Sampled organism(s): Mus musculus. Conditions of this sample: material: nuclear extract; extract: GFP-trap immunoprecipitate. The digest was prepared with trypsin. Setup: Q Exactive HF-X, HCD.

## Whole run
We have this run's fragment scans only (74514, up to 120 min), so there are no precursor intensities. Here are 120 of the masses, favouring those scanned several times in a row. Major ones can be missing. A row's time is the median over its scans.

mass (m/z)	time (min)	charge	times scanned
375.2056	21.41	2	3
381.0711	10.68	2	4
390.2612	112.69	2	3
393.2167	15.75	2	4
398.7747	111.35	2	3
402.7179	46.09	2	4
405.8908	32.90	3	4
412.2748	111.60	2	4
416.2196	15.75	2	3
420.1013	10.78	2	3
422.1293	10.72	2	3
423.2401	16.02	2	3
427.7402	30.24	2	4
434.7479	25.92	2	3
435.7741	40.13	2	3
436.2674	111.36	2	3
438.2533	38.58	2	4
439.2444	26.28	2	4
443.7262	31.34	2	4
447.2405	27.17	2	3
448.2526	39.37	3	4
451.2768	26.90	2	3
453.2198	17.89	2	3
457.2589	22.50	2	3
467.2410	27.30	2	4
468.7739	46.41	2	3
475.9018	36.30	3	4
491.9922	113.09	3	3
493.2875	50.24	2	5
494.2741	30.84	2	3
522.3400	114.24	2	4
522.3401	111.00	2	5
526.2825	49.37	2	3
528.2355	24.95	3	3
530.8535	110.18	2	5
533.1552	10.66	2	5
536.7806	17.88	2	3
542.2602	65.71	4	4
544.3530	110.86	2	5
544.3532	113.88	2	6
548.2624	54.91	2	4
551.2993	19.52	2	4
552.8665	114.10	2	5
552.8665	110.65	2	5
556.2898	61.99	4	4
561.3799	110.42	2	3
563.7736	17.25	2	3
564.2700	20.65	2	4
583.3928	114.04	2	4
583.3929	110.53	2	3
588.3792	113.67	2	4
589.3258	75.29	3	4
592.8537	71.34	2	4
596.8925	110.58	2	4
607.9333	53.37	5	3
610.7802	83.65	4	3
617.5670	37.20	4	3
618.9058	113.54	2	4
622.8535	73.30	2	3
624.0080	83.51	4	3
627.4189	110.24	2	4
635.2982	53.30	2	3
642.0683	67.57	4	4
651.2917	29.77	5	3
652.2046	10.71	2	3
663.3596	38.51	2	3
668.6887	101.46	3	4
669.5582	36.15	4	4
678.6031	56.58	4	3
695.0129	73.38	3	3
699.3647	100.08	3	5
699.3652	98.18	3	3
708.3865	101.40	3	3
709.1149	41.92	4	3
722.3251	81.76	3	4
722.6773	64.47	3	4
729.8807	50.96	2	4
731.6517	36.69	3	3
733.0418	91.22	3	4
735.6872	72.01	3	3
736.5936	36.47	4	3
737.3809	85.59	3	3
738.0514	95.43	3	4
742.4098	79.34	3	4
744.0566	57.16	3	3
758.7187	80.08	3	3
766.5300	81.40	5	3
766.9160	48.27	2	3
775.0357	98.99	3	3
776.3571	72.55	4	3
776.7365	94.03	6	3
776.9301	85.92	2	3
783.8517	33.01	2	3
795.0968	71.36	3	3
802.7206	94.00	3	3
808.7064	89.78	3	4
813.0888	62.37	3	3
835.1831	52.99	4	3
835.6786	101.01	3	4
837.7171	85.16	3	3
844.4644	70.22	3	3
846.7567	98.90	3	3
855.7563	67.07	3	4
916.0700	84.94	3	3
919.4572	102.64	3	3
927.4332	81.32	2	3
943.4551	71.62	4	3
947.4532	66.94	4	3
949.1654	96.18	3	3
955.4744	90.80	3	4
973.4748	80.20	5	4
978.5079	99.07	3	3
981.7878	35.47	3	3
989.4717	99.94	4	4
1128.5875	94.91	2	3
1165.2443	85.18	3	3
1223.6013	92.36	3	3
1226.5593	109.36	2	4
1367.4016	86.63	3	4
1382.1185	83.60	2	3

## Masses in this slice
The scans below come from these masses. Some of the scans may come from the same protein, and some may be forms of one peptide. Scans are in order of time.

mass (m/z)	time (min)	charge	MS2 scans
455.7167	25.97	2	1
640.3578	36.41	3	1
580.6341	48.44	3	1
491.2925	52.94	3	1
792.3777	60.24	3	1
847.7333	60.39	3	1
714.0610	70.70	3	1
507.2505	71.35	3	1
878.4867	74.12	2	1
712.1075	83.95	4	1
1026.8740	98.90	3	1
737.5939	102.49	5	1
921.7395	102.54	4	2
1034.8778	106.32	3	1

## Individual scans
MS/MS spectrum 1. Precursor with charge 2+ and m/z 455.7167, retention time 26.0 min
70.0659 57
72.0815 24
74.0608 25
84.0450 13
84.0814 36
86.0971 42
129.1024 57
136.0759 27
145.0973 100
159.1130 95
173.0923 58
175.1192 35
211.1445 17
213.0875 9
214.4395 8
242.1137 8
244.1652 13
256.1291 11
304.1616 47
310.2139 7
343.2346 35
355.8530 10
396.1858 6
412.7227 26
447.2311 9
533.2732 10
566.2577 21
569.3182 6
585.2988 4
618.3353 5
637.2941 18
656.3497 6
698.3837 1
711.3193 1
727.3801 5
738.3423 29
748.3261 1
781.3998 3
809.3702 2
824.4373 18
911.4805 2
What it could be:
#1 TATAFDER (secure, 99%)
From: NACHT, LRR and PYD domains-containing protein 4F (Nlrp4f, Q66X05)
Fragment ions: 175.1192 -> y1 | 304.1616 -> y2 | 566.2577 -> y4 | 637.2941 -> y5 | 738.3423 -> y6 | 173.0923 -> b2 | 396.1858 -> y7-H2O^2 | 256.1291 -> b3-H2O | 74.0608 -> a1 | 145.0973 -> a2 | 84.0450 -> imm(E-H2O)

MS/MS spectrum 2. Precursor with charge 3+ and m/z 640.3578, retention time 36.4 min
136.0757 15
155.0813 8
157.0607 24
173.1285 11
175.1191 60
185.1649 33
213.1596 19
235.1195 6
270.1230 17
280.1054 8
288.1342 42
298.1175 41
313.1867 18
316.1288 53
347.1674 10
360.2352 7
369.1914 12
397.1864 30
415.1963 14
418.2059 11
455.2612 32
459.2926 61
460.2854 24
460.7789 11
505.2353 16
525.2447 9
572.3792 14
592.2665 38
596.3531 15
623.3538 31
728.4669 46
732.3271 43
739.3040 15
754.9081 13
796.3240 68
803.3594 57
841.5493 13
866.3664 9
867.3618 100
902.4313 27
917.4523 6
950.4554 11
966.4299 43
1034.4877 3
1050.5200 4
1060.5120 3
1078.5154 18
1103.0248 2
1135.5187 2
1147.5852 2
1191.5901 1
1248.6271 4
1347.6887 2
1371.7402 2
What it could be:
#1 LVTPHGESEQIGVIPSKK (secure, 99%)
From: Disks large homolog 3 (Dlg3, P70175)
Fragment ions: 459.2926 -> y4 | 572.3792 -> y5 | 728.4669 -> y7 | 841.5493 -> y8 | 1371.7402 -> y13 | 754.9081 -> y14^2 | 213.1596 -> b2 | 950.4554 -> b9 | 1078.5154 -> b10 | 1191.5901 -> b11 | 1248.6271 -> b12 | 1347.6887 -> b13 | 1060.5120 -> b10-H2O | 185.1649 -> a2 | 1050.5200 -> a10 | 313.1867 -> internal-PSK

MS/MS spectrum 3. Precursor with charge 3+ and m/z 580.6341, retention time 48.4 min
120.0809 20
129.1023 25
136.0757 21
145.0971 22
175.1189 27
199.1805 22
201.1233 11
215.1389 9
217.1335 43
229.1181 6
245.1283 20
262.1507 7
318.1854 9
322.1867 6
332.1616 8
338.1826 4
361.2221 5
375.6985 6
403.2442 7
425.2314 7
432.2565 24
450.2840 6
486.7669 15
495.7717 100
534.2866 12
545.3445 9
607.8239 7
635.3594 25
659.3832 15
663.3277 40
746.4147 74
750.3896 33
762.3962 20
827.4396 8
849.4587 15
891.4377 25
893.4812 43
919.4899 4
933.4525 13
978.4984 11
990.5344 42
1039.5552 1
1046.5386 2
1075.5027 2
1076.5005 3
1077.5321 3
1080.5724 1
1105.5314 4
What it could be:
#1 RFVMEVEVDGQKFR (secure, 99%)
From: Spermatid perinuclear RNA-binding protein (Strbp, Q91WM1)
Fragment ions: 175.1189 -> y1 | 322.1867 -> y2 | 450.2840 -> y3 | 635.3594 -> y5 | 318.1854 -> y5^2 | 750.3896 -> y6 | 375.6985 -> y6^2 | 849.4587 -> y7 | 425.2314 -> y7^2 | 978.4984 -> y8 | 403.2442 -> b3 | 534.2866 -> b4 | 663.3277 -> b5 | 762.3962 -> b6 | 891.4377 -> b7 | 1105.5314 -> b9 | 217.1335 -> y3-NH3^2 | 1077.5321 -> a9 | 120.0809 -> imm(F)

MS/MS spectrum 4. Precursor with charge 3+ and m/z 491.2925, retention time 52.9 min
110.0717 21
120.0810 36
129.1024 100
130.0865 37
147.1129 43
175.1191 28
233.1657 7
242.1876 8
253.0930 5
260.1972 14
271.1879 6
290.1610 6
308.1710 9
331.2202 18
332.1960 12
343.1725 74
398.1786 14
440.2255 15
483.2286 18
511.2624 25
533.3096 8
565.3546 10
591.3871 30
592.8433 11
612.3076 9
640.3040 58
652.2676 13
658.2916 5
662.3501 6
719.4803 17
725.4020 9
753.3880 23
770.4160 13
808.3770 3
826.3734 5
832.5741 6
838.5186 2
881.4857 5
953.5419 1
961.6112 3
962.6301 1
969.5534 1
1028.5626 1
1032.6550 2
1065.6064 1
What it could be:
#1 RADPAELKAIFLK (secure, 99%)
From: Electrogenic aspartate/glutamate antiporter SLC25A13, mitochondrial (Slc25a13, Q9QXX4)
Fragment ions: 147.1129 -> y1 | 260.1972 -> y2 | 591.3871 -> y5 | 719.4803 -> y6 | 832.5741 -> y7 | 961.6112 -> y8 | 1032.6550 -> y9 | 565.3546 -> y10^2 | 343.1725 -> b3 | 440.2255 -> b4 | 511.2624 -> b5 | 640.3040 -> b6 | 753.3880 -> b7 | 881.4857 -> b8 | 1065.6064 -> b10 | 533.3096 -> b10^2 | 129.1024 -> y1-H2O | 130.0865 -> y1-NH3 | 242.1876 -> y2-H2O | 612.3076 -> a6 | 332.1960 -> internal-AIF | 120.0810 -> imm(F)

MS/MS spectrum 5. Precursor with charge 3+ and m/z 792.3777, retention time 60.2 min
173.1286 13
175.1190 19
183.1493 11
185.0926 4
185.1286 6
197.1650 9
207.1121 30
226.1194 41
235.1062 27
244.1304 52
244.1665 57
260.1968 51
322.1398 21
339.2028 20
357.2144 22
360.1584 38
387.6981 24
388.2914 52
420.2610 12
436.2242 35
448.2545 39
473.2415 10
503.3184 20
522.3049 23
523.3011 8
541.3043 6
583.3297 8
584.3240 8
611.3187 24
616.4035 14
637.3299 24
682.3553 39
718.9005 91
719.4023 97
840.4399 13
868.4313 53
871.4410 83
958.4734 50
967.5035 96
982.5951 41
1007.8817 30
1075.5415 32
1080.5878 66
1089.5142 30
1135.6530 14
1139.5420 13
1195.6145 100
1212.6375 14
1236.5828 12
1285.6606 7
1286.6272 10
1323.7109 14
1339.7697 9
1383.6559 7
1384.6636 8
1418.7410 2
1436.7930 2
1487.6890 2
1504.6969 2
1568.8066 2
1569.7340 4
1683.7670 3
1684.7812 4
What it could be:
#1 YASIEKNGEFFMSPHDFVTR (secure, 99%)
From: Electrogenic aspartate/glutamate antiporter SLC25A13, mitochondrial (Slc25a13, Q9QXX4)
Fragment ions: 175.1190 -> y1 | 522.3049 -> y4 | 637.3299 -> y5 | 387.6981 -> y6^2 | 871.4410 -> y7 | 436.2242 -> y7^2 | 958.4734 -> y8 | 1089.5142 -> y9 | 1236.5828 -> y10 | 1383.6559 -> y11 | 1683.7670 -> y14 | 235.1062 -> b2 | 322.1398 -> b3 | 1139.5420 -> b10 | 207.1121 -> a2 | 1384.6636 -> y11 isotope | 1684.7812 -> y14 isotope

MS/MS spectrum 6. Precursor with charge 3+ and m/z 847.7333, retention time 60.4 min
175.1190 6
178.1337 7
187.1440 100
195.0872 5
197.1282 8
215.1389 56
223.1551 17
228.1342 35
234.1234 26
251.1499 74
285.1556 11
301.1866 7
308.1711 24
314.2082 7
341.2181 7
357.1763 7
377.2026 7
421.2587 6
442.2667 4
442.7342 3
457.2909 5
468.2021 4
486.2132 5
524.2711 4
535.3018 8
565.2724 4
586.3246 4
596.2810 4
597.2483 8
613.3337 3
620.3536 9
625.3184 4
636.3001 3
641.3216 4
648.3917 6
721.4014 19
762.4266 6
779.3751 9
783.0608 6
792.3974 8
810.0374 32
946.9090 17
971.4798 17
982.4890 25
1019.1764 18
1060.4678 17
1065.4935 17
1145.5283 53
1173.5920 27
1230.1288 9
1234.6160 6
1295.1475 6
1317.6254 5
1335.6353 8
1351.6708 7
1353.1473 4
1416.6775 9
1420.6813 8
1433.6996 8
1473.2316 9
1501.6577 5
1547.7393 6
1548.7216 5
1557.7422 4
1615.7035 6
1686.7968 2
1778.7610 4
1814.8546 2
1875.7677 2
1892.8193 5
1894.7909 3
What it could be: unassigned

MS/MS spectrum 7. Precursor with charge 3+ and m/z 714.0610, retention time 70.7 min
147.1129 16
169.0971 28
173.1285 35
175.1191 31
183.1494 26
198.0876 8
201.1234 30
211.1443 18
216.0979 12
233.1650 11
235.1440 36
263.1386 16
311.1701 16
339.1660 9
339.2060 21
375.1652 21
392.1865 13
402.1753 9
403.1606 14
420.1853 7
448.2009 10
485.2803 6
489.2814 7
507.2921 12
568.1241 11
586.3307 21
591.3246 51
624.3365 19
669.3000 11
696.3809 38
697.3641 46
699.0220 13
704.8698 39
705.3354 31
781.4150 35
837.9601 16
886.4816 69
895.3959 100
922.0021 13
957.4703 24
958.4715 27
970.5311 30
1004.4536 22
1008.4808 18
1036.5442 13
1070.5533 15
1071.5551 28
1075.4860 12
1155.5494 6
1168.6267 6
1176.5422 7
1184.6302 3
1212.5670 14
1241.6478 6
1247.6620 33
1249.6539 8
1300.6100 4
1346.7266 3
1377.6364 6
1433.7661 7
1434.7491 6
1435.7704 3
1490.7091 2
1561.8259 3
What it could be:
#1 VTPAPLQSVPEDRILETFK (secure, 99%)
From: Ubiquitin carboxyl-terminal hydrolase 42 (Usp42, B2RQC2)
Fragment ions: 147.1129 -> y1 | 1247.6620 -> y10 | 624.3365 -> y10^2 | 1346.7266 -> y11 | 1433.7661 -> y12 | 1561.8259 -> y13 | 781.4150 -> y13^2 | 837.9601 -> y14^2 | 886.4816 -> y15^2 | 922.0021 -> y16^2 | 970.5311 -> y17^2 | 201.1234 -> b2 | 173.1285 -> a2 | 507.2921 -> internal-PAPLQ

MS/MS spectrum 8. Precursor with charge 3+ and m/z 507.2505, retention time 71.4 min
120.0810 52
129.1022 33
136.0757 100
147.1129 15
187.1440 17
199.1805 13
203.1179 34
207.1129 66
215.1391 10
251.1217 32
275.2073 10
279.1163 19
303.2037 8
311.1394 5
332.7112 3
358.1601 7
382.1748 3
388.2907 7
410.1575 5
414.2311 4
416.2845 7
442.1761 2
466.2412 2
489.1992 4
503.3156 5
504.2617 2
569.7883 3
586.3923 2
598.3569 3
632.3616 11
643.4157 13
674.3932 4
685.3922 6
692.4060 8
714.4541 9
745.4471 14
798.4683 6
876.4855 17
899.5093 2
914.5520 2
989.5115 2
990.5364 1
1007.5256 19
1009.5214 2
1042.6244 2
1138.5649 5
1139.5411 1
What it could be:
#1 AYFMMMLEDIKK (secure, 99%)
From: Uncharacterized protein (Acer2, Q9CWF9)
Fragment ions: 147.1129 -> y1 | 275.2073 -> y2 | 388.2907 -> y3 | 503.3156 -> y4 | 632.3616 -> y5 | 745.4471 -> y6 | 876.4855 -> y7 | 1007.5256 -> y8 | 504.2617 -> y8^2 | 1138.5649 -> y9 | 569.7883 -> y9^2 | 382.1748 -> b3 | 129.1022 -> y1-H2O | 989.5115 -> y8-H2O | 207.1129 -> a2 | 251.1217 -> internal-FM-CO | 279.1163 -> internal-FM | 311.1394 -> internal-YF | 358.1601 -> internal-LED | 410.1575 -> internal-FMM | 442.1761 -> internal-YFM | 489.1992 -> internal-MLED | 120.0810 -> imm(F) | 136.0757 -> imm(Y)

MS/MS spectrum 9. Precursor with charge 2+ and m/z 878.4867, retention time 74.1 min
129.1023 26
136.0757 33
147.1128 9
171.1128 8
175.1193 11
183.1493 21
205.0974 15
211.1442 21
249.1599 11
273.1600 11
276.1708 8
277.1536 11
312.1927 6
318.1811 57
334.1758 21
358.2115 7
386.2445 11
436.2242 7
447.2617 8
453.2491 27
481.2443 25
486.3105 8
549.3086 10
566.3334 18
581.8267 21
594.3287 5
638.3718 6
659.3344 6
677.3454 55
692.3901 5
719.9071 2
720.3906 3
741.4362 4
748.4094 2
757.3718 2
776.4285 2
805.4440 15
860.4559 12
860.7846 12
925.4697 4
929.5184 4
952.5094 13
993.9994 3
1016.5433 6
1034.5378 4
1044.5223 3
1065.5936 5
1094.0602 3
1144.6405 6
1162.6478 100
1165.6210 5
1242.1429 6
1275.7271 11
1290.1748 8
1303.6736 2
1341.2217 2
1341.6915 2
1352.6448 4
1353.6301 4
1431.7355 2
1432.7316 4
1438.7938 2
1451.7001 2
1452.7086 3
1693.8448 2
What it could be:
#1 FGLYLPLFKPSASTSK (secure, 99%)
From: Electrogenic aspartate/glutamate antiporter SLC25A13, mitochondrial (Slc25a13, Q9QXX4)
Fragment ions: 147.1128 -> y1 | 677.3454 -> y7 | 805.4440 -> y8 | 952.5094 -> y9 | 1065.5936 -> y10 | 1162.6478 -> y11 | 581.8267 -> y11^2 | 1275.7271 -> y12 | 638.3718 -> y12^2 | 1438.7938 -> y13 | 719.9071 -> y13^2 | 205.0974 -> b2 | 318.1811 -> b3 | 481.2443 -> b4 | 594.3287 -> b5 | 129.1023 -> y1-H2O | 659.3344 -> y7-H2O | 1144.6405 -> y11-H2O | 453.2491 -> a4 | 566.3334 -> a5 | 171.1128 -> internal-GL | 183.1493 -> internal-LP-CO | 211.1442 -> internal-LP | 249.1599 -> internal-LY-CO | 276.1708 -> internal-FK | 277.1536 -> internal-LY | 334.1758 -> internal-GLY | 358.2115 -> internal-PLF | 447.2617 -> internal-GLYL | 486.3105 -> internal-PLFK | 136.0757 -> imm(Y)

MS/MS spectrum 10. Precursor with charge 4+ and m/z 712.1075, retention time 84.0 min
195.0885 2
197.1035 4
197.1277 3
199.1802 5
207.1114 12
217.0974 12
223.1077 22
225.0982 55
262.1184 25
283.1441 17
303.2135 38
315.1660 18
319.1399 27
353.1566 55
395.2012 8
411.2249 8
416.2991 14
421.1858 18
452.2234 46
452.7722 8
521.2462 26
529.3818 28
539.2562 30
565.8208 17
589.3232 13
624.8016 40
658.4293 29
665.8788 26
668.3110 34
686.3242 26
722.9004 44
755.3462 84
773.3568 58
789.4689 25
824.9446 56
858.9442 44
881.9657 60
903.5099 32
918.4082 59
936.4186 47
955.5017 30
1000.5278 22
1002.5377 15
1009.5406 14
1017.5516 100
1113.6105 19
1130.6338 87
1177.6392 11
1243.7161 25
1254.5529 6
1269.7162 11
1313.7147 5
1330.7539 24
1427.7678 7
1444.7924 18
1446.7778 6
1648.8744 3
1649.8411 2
What it could be:
#1 SHQVSFSYFNGFNSLLNNMELIRK (secure, 99%)
From: Electrogenic aspartate/glutamate antiporter SLC25A13, mitochondrial (Slc25a13, Q9QXX4)
Fragment ions: 303.2135 -> y2 | 416.2991 -> y3 | 529.3818 -> y4 | 658.4293 -> y5 | 789.4689 -> y6 | 903.5099 -> y7 | 1017.5516 -> y8 | 1130.6338 -> y9 | 565.8208 -> y9^2 | 1243.7161 -> y10 | 1330.7539 -> y11 | 665.8788 -> y11^2 | 1444.7924 -> y12 | 722.9004 -> y12^2 | 1648.8744 -> y14 | 824.9446 -> y14^2 | 881.9657 -> y15^2 | 955.5017 -> y16^2 | 225.0982 -> b2 | 353.1566 -> b3 | 452.2234 -> b4 | 539.2562 -> b5 | 686.3242 -> b6 | 773.3568 -> b7 | 936.4186 -> b8 | 1254.5529 -> b11 | 1000.5278 -> y8-NH3 | 1113.6105 -> y9-NH3 | 1313.7147 -> y11-NH3 | 1427.7678 -> y12-NH3 | 521.2462 -> b5-H2O | 668.3110 -> b6-H2O | 755.3462 -> b7-H2O | 918.4082 -> b8-H2O | 197.1035 -> a2 | 262.1184 -> internal-FN | 315.1660 -> internal-QVS | 319.1399 -> internal-FNG

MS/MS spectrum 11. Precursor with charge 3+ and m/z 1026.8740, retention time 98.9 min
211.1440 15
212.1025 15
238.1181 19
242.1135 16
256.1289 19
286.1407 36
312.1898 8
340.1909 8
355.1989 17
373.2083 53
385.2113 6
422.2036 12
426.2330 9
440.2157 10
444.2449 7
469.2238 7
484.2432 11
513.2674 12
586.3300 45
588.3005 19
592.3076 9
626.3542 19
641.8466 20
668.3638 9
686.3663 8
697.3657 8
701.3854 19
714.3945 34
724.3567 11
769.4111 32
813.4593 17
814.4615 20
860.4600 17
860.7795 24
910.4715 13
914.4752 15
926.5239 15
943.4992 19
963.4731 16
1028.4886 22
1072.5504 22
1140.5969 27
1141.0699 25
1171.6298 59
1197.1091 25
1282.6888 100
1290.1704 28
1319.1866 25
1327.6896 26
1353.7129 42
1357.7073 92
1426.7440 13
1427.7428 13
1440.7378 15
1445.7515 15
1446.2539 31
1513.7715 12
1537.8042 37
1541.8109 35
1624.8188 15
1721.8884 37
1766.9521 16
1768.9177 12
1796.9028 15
What it could be:
#1 TASLAELISREWPSPSAPIEEILSQPEK (secure, 99%)
From: NACHT, LRR and PYD domains-containing protein 4F (Nlrp4f, Q66X05)
Fragment ions: 588.3005 -> y5 | 701.3854 -> y6 | 814.4615 -> y7 | 943.4992 -> y8 | 1072.5504 -> y9 | 1282.6888 -> y11 | 641.8466 -> y11^2 | 1353.7129 -> y12 | 1440.7378 -> y13 | 1537.8042 -> y14 | 769.4111 -> y14^2 | 1624.8188 -> y15 | 1721.8884 -> y16 | 1140.5969 -> y20^2 | 1197.1091 -> y21^2 | 373.2083 -> b4 | 444.2449 -> b5 | 686.3663 -> b7 | 1171.6298 -> b11 | 586.3300 -> b11^2 | 1357.7073 -> b12 | 1541.8109 -> b14 | 1796.9028 -> b17 | 484.2432 -> y4-NH3 | 286.1407 -> y5-NH3^2 | 242.1135 -> b3-H2O | 355.1989 -> b4-H2O | 426.2330 -> b5-H2O | 668.3638 -> b7-H2O | 1768.9177 -> a17 | 211.1440 -> internal-PI | 238.1181 -> internal-PSA-H2O | 256.1289 -> internal-PSA | 440.2157 -> internal-PSPSA

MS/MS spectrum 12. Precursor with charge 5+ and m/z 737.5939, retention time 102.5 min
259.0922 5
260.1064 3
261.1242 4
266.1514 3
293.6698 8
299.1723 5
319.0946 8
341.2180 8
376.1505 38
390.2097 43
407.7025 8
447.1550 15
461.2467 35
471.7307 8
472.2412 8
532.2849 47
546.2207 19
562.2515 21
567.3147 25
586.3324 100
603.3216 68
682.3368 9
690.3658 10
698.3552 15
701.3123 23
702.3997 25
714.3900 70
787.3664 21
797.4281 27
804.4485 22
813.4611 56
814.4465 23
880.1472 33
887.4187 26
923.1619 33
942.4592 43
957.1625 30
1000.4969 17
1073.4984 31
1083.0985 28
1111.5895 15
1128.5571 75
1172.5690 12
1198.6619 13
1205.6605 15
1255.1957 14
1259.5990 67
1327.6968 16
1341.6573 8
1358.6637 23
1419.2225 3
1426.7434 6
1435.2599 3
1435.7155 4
What it could be:
#1 VSAIDFRDIMVTIRPHVLTPFVEECLVAAAGGTR (uncertain, 60%)
#2 other (uncertain, 40%)
From: Electrogenic aspartate/glutamate antiporter SLC25A13, mitochondrial (Slc25a13, Q9QXX4), if the peptide is right
Fragment ions: 390.2097 -> y4 | 461.2467 -> y5 | 532.2849 -> y6 | 603.3216 -> y7 | 1083.0985 -> b19^2 | 957.1625 -> b25^3 | 887.4187 -> b8-NH3

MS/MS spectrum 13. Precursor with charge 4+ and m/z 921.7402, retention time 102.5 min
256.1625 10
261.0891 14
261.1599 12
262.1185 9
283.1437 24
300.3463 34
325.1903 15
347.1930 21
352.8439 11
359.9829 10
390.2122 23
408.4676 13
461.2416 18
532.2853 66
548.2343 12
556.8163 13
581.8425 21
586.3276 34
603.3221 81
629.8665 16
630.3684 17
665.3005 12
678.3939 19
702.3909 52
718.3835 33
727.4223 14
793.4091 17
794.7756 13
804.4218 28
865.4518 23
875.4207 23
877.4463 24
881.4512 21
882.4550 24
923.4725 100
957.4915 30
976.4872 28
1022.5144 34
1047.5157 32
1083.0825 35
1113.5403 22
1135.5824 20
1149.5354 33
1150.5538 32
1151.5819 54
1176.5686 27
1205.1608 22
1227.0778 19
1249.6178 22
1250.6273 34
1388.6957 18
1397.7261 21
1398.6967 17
What it could be:
#1 VSAIDFRDIMVTIRPHVLTPFVEECLVAAAGGTR (probable, 90%)
From: Electrogenic aspartate/glutamate antiporter SLC25A13, mitochondrial (Slc25a13, Q9QXX4)
Fragment ions: 390.2122 -> y4 | 461.2416 -> y5 | 532.2853 -> y6 | 603.3221 -> y7 | 702.3909 -> y8 | 1047.5157 -> y11 | 1176.5686 -> y12 | 1205.1608 -> b21^2

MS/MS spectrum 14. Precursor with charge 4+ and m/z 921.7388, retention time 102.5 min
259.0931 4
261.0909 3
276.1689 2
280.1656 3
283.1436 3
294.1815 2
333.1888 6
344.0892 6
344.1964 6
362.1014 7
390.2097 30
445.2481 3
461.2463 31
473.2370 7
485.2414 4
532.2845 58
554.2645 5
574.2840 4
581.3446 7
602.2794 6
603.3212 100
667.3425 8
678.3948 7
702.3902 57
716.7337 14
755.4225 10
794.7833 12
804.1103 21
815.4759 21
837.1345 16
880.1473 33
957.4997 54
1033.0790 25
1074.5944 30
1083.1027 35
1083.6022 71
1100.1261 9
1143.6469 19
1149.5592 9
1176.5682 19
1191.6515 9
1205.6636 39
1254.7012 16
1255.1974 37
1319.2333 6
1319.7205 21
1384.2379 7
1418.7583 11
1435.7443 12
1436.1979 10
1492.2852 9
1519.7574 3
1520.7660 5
The same precursor as scan 13 and at about the same time. Recurring here: that scan's y4, y5, y6, y7, y8 and y12.
What it could be:
#1 VSAIDFRDIMVTIRPHVLTPFVEECLVAAAGGTR (probable, 90%)
From: Electrogenic aspartate/glutamate antiporter SLC25A13, mitochondrial (Slc25a13, Q9QXX4)
Fragment ions: 276.1689 -> y2 | 333.1888 -> y3 | 390.2097 -> y4 | 461.2463 -> y5 | 532.2845 -> y6 | 603.3212 -> y7 | 702.3902 -> y8 | 815.4759 -> y9 | 1176.5682 -> y12 | 1519.7574 -> y15 | 1083.1027 -> b19^2 | 1254.7012 -> b22^2 | 1074.5944 -> b19-NH3^2 | 259.0931 -> internal-EE | 344.0892 -> internal-EEC-H2O | 344.1964 -> internal-PFV | 362.1014 -> internal-EEC | 445.2481 -> internal-IMVT | 473.2370 -> internal-PFVE | 602.2794 -> internal-PFVEE | 1083.6022 -> b19^2 isotope | 1255.1974 -> b22^2 isotope | 1520.7660 -> y15 isotope

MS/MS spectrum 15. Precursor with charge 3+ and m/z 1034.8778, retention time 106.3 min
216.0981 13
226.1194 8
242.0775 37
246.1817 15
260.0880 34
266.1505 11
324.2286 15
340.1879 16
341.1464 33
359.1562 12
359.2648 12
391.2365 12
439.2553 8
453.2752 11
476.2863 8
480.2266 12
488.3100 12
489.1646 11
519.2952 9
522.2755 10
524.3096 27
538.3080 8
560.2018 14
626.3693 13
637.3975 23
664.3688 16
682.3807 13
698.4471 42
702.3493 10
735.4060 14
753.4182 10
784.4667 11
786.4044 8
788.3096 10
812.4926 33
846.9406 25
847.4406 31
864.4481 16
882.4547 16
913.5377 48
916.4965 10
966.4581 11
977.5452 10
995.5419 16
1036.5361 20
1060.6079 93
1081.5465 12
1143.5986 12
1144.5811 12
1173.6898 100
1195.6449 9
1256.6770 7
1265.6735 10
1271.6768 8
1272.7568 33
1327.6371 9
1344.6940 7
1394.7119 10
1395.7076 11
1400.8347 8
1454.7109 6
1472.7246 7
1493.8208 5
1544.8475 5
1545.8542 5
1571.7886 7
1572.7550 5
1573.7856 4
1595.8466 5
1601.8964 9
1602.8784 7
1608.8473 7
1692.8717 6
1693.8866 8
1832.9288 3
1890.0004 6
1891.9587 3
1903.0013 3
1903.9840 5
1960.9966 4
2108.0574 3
What it could be:
#1 DGSVPLLAEIFAGGCAGGSQVIFTNPLEIVK (secure, 99%)
From: Electrogenic aspartate/glutamate antiporter SLC25A13, mitochondrial (Slc25a13, Q9QXX4)
Fragment ions: 246.1817 -> y2 | 359.2648 -> y3 | 488.3100 -> y4 | 698.4471 -> y6 | 812.4926 -> y7 | 913.5377 -> y8 | 1060.6079 -> y9 | 1173.6898 -> y10 | 1272.7568 -> y11 | 1400.8347 -> y12 | 1544.8475 -> y14 | 1601.8964 -> y15 | 1832.9288 -> y18 | 1890.0004 -> y19 | 1960.9966 -> y20 | 2108.0574 -> y21 | 260.0880 -> b3 | 359.1562 -> b4 | 682.3807 -> b7 | 753.4182 -> b8 | 882.4547 -> b9 | 995.5419 -> b10 | 242.0775 -> b3-H2O | 341.1464 -> b4-H2O | 664.3688 -> b7-H2O | 735.4060 -> b8-H2O | 864.4481 -> b9-H2O | 977.5452 -> b10-H2O | 1195.6449 -> b12-H2O | 216.0981 -> internal-SQ | 324.2286 -> internal-PLL | 340.1879 -> internal-PLE | 453.2752 -> internal-PLEI | 524.3096 -> internal-PLLAE | 637.3975 -> internal-PLLAEI | 1545.8542 -> y14 isotope

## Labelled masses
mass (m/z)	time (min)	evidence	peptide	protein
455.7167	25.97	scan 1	TATAFDER	Nlrp4f
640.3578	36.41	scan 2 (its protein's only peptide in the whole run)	LVTPHGESEQIGVIPSKK	Dlg3 (rests on one peptide)
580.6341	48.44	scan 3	RFVMEVEVDGQKFR	Strbp
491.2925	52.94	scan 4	RADPAELKAIFLK	Slc25a13
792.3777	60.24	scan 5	YASIEKNGEFFMSPHDFVTR	Slc25a13
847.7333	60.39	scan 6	no label	-
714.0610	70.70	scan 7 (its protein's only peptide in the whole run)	VTPAPLQSVPEDRILETFK	Usp42 (rests on one peptide)
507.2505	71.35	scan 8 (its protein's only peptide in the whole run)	AYFMMMLEDIKK	Acer2 (rests on one peptide)
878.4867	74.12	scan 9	FGLYLPLFKPSASTSK	Slc25a13
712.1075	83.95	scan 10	SHQVSFSYFNGFNSLLNNMELIRK	Slc25a13
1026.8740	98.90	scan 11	TASLAELISREWPSPSAPIEEILSQPEK	Nlrp4f
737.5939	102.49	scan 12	VSAIDFRDIMVTIRPHVLTPFVEECLVAAAGGTR (uncertain)	Slc25a13, if the peptide is right
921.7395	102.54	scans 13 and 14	VSAIDFRDIMVTIRPHVLTPFVEECLVAAAGGTR	Slc25a13
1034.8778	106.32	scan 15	DGSVPLLAEIFAGGCAGGSQVIFTNPLEIVK	Slc25a13

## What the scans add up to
- Scans 1 and 11: 2 peptides of NACHT, LRR and PYD domains-containing protein 4F (Nlrp4f, Q66X05). These scans cover residues 196-223 and 296-303 of its 959 residues.
- Scans 4, 5, 9, 10, 13, 14 and 15: 6 peptides of Electrogenic aspartate/glutamate antiporter SLC25A13, mitochondrial (Slc25a13, Q9QXX4). These scans cover residues 11-43, 178-235, 424-454 and 655-670 of its 676 residues. Scan 12 may belong here too.